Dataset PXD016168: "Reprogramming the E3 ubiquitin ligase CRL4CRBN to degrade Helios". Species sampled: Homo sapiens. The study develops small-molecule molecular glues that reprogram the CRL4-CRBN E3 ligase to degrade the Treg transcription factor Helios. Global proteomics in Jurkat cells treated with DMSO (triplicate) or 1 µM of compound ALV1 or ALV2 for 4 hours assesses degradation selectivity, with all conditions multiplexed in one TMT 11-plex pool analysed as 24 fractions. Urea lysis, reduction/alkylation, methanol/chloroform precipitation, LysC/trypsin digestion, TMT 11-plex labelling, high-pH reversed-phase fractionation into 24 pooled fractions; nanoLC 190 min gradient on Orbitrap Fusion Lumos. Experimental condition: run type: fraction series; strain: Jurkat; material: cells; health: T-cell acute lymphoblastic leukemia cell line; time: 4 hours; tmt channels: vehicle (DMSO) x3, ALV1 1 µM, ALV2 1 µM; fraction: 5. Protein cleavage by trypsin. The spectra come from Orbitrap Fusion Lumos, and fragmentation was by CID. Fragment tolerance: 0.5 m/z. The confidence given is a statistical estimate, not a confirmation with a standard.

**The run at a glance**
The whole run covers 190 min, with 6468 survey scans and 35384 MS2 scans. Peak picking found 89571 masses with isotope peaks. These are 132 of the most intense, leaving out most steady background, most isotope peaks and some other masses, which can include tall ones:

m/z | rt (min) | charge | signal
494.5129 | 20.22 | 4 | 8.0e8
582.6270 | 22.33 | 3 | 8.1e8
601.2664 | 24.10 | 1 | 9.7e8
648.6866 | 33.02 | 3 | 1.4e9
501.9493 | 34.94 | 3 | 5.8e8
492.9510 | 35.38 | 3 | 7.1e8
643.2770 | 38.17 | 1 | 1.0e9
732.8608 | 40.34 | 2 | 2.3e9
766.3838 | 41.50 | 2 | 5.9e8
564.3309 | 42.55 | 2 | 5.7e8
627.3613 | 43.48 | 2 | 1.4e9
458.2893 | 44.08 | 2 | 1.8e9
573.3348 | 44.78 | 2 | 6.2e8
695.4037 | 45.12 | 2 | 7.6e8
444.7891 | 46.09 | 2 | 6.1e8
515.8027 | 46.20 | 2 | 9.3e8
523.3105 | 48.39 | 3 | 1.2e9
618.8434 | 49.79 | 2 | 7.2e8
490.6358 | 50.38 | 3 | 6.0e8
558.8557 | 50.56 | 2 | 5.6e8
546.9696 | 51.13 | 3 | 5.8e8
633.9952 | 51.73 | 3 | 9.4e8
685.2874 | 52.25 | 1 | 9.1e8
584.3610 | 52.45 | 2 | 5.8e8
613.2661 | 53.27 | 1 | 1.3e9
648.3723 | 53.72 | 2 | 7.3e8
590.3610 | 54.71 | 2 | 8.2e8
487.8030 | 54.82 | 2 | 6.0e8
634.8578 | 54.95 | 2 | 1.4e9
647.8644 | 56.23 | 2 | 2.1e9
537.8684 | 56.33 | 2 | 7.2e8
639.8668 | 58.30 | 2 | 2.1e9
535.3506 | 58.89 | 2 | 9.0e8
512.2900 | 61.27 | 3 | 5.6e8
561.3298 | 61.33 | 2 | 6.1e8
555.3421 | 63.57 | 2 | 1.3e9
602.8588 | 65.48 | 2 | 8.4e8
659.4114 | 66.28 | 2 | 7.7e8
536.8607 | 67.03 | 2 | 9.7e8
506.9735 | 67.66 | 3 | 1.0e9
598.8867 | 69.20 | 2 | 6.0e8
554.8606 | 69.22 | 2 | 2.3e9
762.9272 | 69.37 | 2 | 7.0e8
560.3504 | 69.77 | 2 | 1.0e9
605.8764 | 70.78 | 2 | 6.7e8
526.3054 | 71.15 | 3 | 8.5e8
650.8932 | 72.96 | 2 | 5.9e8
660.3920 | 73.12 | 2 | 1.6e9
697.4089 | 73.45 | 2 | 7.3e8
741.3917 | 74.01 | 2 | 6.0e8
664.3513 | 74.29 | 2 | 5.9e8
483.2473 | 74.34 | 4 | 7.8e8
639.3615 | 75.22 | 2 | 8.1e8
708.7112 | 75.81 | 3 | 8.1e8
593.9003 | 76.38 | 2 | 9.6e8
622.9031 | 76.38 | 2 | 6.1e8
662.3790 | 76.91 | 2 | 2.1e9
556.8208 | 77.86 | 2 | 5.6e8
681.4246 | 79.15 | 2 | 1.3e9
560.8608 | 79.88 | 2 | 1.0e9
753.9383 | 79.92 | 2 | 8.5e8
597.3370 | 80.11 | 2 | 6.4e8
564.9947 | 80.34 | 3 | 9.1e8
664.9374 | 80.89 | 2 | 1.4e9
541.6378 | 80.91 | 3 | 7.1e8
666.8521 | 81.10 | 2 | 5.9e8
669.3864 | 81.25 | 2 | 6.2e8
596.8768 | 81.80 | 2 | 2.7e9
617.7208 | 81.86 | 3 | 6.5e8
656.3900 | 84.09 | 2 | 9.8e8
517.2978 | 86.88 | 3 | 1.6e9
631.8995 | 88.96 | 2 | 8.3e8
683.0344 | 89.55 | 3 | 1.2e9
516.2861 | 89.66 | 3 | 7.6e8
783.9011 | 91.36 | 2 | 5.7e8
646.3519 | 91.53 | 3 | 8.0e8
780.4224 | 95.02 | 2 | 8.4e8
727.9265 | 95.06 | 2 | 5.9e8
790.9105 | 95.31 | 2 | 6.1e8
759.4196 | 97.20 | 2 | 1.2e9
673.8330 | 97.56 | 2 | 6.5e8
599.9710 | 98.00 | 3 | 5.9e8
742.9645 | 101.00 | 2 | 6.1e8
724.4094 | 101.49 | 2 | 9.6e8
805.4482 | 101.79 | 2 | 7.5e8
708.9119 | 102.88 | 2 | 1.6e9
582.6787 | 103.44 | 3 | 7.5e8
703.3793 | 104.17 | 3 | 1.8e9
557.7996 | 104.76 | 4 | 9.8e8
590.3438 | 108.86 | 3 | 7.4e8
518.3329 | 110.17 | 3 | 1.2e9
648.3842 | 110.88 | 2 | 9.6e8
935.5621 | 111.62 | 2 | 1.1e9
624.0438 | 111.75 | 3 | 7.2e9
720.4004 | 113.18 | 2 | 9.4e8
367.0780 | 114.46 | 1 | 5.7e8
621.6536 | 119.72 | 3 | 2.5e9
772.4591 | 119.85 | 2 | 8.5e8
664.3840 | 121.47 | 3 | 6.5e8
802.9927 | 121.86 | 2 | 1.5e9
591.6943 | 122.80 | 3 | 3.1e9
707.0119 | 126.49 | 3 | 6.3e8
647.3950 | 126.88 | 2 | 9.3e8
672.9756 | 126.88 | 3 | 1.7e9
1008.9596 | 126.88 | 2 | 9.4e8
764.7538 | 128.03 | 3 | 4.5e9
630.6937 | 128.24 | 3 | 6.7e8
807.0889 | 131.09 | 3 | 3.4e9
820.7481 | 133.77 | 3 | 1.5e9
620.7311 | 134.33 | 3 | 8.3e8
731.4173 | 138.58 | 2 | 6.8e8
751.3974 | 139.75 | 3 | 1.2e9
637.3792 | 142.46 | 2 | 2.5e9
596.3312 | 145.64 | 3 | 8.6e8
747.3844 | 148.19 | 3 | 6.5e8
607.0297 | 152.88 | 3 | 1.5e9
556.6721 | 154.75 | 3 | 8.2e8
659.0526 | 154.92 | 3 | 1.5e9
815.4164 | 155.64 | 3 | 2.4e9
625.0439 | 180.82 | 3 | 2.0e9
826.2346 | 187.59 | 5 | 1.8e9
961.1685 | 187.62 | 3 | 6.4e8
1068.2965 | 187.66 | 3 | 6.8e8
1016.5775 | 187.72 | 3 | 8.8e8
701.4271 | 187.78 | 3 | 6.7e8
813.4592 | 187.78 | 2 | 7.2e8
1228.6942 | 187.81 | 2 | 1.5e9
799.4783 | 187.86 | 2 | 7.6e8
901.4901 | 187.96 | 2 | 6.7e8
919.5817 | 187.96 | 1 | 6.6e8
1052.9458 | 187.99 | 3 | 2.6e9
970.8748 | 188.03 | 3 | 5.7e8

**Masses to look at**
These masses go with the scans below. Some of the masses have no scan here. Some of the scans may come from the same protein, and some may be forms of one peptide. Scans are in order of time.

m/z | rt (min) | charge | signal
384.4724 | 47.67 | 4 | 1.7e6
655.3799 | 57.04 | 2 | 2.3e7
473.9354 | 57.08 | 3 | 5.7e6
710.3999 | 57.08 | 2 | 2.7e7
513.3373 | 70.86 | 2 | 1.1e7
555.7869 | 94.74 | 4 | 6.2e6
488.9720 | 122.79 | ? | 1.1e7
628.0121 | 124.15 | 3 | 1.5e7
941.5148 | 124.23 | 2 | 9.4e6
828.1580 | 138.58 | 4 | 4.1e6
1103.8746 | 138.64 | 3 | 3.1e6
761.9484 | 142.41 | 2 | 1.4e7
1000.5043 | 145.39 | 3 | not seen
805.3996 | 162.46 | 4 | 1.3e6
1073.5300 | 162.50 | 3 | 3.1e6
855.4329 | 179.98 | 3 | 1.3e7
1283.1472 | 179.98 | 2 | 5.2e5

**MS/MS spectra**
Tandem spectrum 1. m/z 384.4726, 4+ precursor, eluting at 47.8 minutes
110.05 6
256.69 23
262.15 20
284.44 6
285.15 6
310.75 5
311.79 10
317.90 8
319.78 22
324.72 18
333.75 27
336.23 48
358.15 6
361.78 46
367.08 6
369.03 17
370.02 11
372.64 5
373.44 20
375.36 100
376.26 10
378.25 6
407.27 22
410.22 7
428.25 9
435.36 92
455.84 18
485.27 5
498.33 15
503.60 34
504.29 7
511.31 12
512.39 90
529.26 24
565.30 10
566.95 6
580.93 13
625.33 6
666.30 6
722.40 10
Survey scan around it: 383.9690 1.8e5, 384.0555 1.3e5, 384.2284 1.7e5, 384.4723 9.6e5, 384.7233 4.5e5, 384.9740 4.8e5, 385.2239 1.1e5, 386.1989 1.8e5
Peak labels: y2 (262.15) | y3 (375.36) | y4²⁺ (256.69) | y5 (625.33) | y6 (722.40) | y6²⁺ (361.78) | y7²⁺ (435.36) | y8³⁺ (336.23) | b2 (428.25) | b3 (529.26) | b4 (666.30) | b4²⁺ (333.75) | b5²⁺ (407.27) | b6²⁺ (455.84) | b8²⁺ (580.93) | y3-NH3 (358.15) | b2-H2O (410.22) | b3-H2O (511.31) | y8²⁺ or b7-H2O²⁺ (503.60) | b7²⁺ or y4 (512.39) | immonium H (110.05) | y3 iso1 (376.26)
Possible sequences:
1) (tmt)-PTTHFPLHLSR (0.99)
From: Sentrin-specific protease 1 (SENP1, Q9P0U3)

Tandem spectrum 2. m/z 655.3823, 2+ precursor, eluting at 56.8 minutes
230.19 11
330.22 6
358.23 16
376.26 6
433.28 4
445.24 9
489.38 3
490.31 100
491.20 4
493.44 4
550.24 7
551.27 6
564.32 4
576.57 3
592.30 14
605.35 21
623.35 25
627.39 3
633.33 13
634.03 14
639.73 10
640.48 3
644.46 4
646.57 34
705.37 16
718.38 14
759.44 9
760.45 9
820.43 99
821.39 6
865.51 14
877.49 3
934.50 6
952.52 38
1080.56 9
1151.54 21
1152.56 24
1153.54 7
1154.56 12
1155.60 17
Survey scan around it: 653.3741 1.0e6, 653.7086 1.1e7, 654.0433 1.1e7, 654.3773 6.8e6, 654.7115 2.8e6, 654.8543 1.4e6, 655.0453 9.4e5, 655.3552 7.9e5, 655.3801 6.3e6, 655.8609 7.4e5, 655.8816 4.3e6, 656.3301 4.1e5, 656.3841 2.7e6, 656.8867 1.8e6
Peak labels: y1 (376.26) | y2 (433.28) | y3 (490.31) | y4 (605.35) | y5 (718.38) | y6 (865.51) | y7 (952.52) | b1 (358.23) | b2 (445.24) | b3 (592.30) | b4 (705.37) | b5 (820.43) | b6 (877.49) | a1 (330.22) | a3 (564.32) | parent-H2O²⁺ (646.57) | y3 iso1 (491.20) | b5 iso1 (821.39)
Possible sequences:
1) (tmt)-QSFLDGGK(tmt) (0.99)
From: Torsin-1A-interacting protein 2 (TOR1AIP2, Q8NFQ8)

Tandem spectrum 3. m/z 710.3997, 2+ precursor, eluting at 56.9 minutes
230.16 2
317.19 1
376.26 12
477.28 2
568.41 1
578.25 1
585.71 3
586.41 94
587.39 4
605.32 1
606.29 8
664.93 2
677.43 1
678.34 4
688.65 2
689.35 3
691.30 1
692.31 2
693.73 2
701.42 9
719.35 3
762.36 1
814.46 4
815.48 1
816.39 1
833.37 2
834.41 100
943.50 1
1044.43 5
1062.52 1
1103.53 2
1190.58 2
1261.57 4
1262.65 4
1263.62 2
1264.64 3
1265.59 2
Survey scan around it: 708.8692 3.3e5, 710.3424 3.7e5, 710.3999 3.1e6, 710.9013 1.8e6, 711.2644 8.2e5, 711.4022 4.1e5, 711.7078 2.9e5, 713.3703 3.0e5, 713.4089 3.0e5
Peak labels: y1 (376.26) | y3 (586.41) | y5 (814.46) | b1 (317.19) | b3 (606.29) | b4 (719.35) | b5 (834.41) | b7 (1044.43) | y3-H2O (568.41) | b5-H2O (816.39) | a3 (578.25) | y3 iso1 (587.39) | y5 iso1 (815.48)
Possible sequences:
1) (tmt)-SC(cam)EIDPIK(tmt) (0.99)
From: Ras GTPase-activating protein 2 (RASA2, Q15283)

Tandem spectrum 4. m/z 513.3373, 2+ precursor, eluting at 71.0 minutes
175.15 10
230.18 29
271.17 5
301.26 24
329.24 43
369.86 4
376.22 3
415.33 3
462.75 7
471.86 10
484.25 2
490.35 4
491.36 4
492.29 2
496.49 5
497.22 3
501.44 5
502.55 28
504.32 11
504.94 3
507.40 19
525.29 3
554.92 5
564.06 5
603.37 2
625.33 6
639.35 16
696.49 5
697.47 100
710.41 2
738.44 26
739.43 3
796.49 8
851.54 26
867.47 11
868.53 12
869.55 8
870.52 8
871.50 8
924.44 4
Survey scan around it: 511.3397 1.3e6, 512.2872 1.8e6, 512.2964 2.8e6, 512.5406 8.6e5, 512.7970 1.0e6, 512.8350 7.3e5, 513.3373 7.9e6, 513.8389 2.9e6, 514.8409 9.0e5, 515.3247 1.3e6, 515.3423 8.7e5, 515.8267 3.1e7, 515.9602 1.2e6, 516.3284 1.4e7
Peak labels: y1 (175.15) | y4 (501.44) | y6 (697.47) | b1 (329.24) | b3 (525.29) | b4 (639.35) | b5 (738.44) | b6 (851.54) | y2-NH3 (271.17) | y4-NH3 (484.25) | b3-H2O (507.40) | a1 (301.26) | parent-H2O²⁺ (504.32) | b5 iso1 (739.43)
Possible sequences:
1) (tmt)-VPVNVLR (0.98)
From: Ras GTPase-activating protein 2 (RASA2, Q15283)

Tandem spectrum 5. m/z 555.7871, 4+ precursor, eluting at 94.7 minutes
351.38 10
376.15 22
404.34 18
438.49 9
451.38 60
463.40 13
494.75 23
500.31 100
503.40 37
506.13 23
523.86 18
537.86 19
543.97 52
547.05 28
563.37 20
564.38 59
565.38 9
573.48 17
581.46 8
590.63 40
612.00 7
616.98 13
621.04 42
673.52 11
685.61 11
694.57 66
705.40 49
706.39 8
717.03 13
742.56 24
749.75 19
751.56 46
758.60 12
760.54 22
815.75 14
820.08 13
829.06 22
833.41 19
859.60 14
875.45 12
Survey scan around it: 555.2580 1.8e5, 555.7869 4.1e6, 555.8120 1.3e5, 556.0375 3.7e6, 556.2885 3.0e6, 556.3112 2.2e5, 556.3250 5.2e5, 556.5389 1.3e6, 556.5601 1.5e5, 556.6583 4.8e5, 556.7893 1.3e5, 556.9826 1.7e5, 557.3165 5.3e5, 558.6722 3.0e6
Peak labels: y3 (451.38) | y4 (564.38) | y5²⁺ (351.38) | y7 (875.45) | y7²⁺ (438.49) | y8²⁺ (494.75) | y9²⁺ (563.37) | y10²⁺ (621.04) | y11²⁺ (694.57) | y12²⁺ (758.60) | y14²⁺ (859.60) | b2 (404.34) | b3 (503.40) | b5 (705.40) | b6 (833.41) | b9²⁺ (616.98) | b10²⁺ (673.52) | b11²⁺ (717.03) | b12²⁺ (760.54) | b13²⁺ (829.06) | y10-H2O²⁺ (612.00) | y11-H2O²⁺ (685.61) | b12-H2O²⁺ (751.56) | b13-H2O²⁺ (820.08) | y4 iso1 (565.38) | b5 iso1 (706.39)
Possible sequences:
1) (tmt)-SSVSDQFDHLSSHLYLR (0.99)
From: Spatacsin (SPG11, Q96JI7)

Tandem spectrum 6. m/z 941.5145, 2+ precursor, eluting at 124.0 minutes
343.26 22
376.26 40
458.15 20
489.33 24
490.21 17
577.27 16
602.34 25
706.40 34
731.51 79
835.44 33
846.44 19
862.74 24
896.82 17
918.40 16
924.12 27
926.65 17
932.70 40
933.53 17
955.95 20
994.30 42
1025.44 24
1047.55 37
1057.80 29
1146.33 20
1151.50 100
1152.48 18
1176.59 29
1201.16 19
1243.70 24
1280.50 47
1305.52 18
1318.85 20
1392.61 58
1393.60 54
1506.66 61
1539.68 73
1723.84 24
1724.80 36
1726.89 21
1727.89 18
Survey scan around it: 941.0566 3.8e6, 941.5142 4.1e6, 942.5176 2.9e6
Peak labels: y1 (376.26) | y2 (489.33) | y3 (602.34) | y4 (731.51) | y5 (846.44) | y6 (933.53) | y7 (1047.55) | y8 (1176.59) | y9 (1305.52) | y10 (1392.61) | y11 (1539.68) | b1 (343.26) | b3 (577.27) | b4 (706.40) | b5 (835.44) | b8 (1151.50) | b9 (1280.50) | b11 (1506.66) | parent-H2O²⁺ (932.70) | b8 iso1 (1152.48)
Possible sequences:
1) (tmt)-IFSEENSDEIIK(tmt) (0.99)
From: Anaphase-promoting complex subunit 4 (ANAPC4, Q9UJX5)

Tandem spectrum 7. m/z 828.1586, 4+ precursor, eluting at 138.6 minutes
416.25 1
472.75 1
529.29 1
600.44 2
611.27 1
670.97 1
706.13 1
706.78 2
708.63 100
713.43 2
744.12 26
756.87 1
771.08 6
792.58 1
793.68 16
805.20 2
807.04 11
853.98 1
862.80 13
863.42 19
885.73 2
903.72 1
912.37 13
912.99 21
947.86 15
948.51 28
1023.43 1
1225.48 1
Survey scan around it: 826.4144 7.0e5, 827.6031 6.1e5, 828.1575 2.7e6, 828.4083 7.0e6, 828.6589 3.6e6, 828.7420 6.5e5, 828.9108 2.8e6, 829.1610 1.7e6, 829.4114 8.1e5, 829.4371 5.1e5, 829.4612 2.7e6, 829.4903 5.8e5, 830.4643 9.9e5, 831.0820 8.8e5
Peak labels: y12²⁺ (744.12) | y13²⁺ (793.68) | b13²⁺ (706.78) | b14²⁺ (771.08) | b16²⁺ (862.80) | b17²⁺ (912.37) | b18²⁺ (947.86) | y11²⁺ or b6 (708.63)
Possible sequences:
1) (ac)-VSRPEPEGEAMDAELAVAPPGC(cam)SHLGSFK(tmt) (0.90)
From: Ubiquitin carboxyl-terminal hydrolase 22 (USP22, Q9UPT9)

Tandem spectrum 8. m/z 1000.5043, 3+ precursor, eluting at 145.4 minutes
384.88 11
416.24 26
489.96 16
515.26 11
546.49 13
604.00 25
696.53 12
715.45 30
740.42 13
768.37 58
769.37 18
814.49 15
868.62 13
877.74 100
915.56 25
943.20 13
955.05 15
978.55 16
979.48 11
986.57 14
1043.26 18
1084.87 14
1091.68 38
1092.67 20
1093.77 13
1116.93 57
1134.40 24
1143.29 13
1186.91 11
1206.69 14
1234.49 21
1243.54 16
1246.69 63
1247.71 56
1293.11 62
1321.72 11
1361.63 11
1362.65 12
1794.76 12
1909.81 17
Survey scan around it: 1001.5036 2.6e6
Peak labels: y4 (416.24) | y5 (515.26) | y7 (715.45) | y8 (814.49) | y9 (915.56) | y10 (986.57) | y12 (1246.69) | y13 (1361.63) | y18²⁺ (955.05) | y21²⁺ (1116.93) | b5 (768.37) | b5²⁺ (384.88) | b7 (978.55) | b7²⁺ (489.96) | b8 (1091.68) | b8²⁺ (546.49) | b9 (1206.69) | b9²⁺ (604.00) | b11²⁺ (696.53) | b14²⁺ (877.74) | b17²⁺ (1043.26) | b19²⁺ (1143.29) | b20²⁺ (1186.91) | b21²⁺ (1243.54) | b22²⁺ (1293.11) | b18-H2O²⁺ or b18-NH3²⁺ (1084.87) | b5 iso1 (769.37) | b7 iso1 (979.48) | b8 iso1 (1092.67) | y12 iso1 (1247.71) | y13 iso1 (1362.65)
Possible sequences:
1) (tmt)-AC(cam)HGLPLIN(deam)GQSC(cam)DPYATVSLVGPSR (0.90)
From: Ras GTPase-activating protein 2 (RASA2, Q15283)

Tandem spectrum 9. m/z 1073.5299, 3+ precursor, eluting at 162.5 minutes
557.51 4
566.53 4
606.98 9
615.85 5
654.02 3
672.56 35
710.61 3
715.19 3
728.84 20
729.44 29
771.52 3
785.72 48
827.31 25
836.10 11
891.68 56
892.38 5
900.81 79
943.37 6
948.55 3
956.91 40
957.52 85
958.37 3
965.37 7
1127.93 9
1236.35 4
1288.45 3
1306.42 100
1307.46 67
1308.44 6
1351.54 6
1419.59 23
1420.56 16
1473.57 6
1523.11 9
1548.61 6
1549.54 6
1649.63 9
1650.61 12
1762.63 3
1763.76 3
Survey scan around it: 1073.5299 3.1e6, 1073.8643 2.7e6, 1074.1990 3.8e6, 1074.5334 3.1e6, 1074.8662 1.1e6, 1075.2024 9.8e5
Peak labels: y8 (965.37) | y11 (1306.42) | y11²⁺ (654.02) | y12 (1419.59) | y13 (1548.61) | y14 (1649.63) | y15 (1762.63) | b8²⁺ (566.53) | b9²⁺ (615.85) | b10²⁺ (672.56) | b11²⁺ (728.84) | b12²⁺ (785.72) | b13²⁺ (836.10) | b14²⁺ (900.81) | b15²⁺ (957.52) | b18²⁺ (1127.93) | b20²⁺ (1236.35) | b25²⁺ (1523.11) | y11-H2O (1288.45) | b9-H2O²⁺ (606.98) | b14-H2O²⁺ (891.68) | b13-H2O²⁺ or b13-NH3²⁺ (827.31) | y11 iso1 (1307.46) | y12 iso1 (1420.56) | y13 iso1 (1549.54) | y14 iso1 (1650.61) | y15 iso1 (1763.76)
Possible sequences:
1) (tmt)-EQSLHYGSVLLITELPEDGC(cam)TEEDVR (0.99)
From: Zinc finger protein 638 (ZNF638, Q14966)

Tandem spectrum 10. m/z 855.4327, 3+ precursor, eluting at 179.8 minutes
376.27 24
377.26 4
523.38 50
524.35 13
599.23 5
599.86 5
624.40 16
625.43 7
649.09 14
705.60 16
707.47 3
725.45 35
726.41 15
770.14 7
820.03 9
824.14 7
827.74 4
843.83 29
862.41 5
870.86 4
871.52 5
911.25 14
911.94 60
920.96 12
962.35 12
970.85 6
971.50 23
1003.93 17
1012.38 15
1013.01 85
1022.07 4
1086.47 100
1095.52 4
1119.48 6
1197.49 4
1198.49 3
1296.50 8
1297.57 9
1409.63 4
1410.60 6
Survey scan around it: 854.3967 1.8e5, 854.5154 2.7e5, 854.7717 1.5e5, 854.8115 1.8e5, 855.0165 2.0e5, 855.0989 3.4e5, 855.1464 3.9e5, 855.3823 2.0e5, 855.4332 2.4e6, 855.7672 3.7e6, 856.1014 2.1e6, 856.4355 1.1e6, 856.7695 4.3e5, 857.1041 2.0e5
Peak labels: y1 (376.27) | y2 (523.38) | y3 (624.40) | y4 (725.45) | b8 (1197.49) | b9 (1296.50) | b9²⁺ (649.09) | b10 (1409.63) | b10²⁺ (705.60) | b11²⁺ (770.14) | b13²⁺ (870.86) | b15²⁺ (970.85) | y4-H2O (707.47) | b16-H2O²⁺ (1012.38) | b17-H2O²⁺ (1086.47) | y6 or b14-H2O²⁺ (911.25) | b15-H2O²⁺ or b15-NH3²⁺ (962.35) | y1 iso1 (377.26) | y2 iso1 (524.35) | y3 iso1 (625.43) | y4 iso1 (726.41) | b8 iso1 (1198.49)
Possible sequences:
1) (tmt)-EPDDYSNFVIEDSVTTFK(tmt) (0.99)
From: Ras GTPase-activating protein 2 (RASA2, Q15283)

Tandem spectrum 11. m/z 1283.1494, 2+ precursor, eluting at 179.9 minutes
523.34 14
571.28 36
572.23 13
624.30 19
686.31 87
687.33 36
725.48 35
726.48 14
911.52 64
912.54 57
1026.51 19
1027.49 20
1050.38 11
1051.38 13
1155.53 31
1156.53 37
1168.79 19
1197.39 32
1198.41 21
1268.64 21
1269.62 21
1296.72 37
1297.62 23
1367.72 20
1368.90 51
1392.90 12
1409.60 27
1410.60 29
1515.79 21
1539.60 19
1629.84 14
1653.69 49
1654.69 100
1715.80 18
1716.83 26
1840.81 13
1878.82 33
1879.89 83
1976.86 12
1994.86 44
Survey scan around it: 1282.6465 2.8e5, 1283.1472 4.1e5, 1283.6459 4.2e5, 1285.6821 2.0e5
Against scan 10, the neutral mass is about 1.01 Da heavier. The peaks in common include scan 10's y2, y3 and y4.
Peak labels: y2 (523.34) | y3 (624.30) | y4 (725.48) | y6 (911.52) | y7 (1026.51) | y8 (1155.53) | y9 (1268.64) | y10 (1367.72) | y12 (1629.84) | y13 (1716.83) | y14 (1879.89) | y15 (1994.86) | b3 (571.28) | b4 (686.31) | b7 (1051.38) | b8 (1198.41) | b10 (1410.60) | b11 (1539.60) | b12 (1654.69) | b14 (1840.81) | y15-H2O (1976.86) | b3 iso1 (572.23) | b4 iso1 (687.33) | y4 iso1 (726.48) | y9 iso1 (1269.62)
Possible sequences:
1) (tmt)-EPDDYSN(deam)FVIEDSVTTFK(tmt) (0.55)
2) (tmt)-EPDDYSNFVIEDSVTTFK(tmt) as its M+1 isotope (0.35)
A deamidated peptide is hard to tell from a heavier isotope of the unmodified one.
From: Ras GTPase-activating protein 2 (RASA2, Q15283)

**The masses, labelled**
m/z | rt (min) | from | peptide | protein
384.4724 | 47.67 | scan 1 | (tmt)-PTTHFPLHLSR | SENP1
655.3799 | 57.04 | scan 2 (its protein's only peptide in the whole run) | (tmt)-QSFLDGGK(tmt) | TOR1AIP2 (rests on one peptide)
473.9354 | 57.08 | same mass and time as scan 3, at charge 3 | (tmt)-SC(cam)EIDPIK(tmt) | RASA2
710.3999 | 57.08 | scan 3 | (tmt)-SC(cam)EIDPIK(tmt) | RASA2
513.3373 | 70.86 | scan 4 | (tmt)-VPVNVLR | RASA2
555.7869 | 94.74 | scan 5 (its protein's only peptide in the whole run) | (tmt)-SSVSDQFDHLSSHLYLR | SPG11 (rests on one peptide)
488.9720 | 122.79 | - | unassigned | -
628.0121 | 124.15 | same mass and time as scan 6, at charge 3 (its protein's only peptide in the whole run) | (tmt)-IFSEENSDEIIK(tmt) | ANAPC4 (rests on one peptide)
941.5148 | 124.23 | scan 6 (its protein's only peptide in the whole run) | (tmt)-IFSEENSDEIIK(tmt) | ANAPC4 (rests on one peptide)
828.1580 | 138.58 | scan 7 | (ac)-VSRPEPEGEAMDAELAVAPPGC(cam)SHLGSFK(tmt) | USP22
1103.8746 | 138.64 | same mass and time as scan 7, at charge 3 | (ac)-VSRPEPEGEAMDAELAVAPPGC(cam)SHLGSFK(tmt) | USP22
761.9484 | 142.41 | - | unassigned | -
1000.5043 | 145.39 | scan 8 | (tmt)-AC(cam)HGLPLIN(deam)GQSC(cam)DPYATVSLVGPSR | RASA2
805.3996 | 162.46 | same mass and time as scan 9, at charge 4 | (tmt)-EQSLHYGSVLLITELPEDGC(cam)TEEDVR | ZNF638
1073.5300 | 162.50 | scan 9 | (tmt)-EQSLHYGSVLLITELPEDGC(cam)TEEDVR | ZNF638
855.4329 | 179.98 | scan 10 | (tmt)-EPDDYSNFVIEDSVTTFK(tmt) | RASA2
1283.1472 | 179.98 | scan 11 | (tmt)-EPDDYSN(deam)FVIEDSVTTFK(tmt) (uncertain) | RASA2

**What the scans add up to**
- Scans 3, 4, 8, 10 and 11: 4 peptides of Ras GTPase-activating protein 2 (RASA2, Q15283). These scans cover residues 179-204, 274-280, 435-442 and 792-809 of its 850 residues.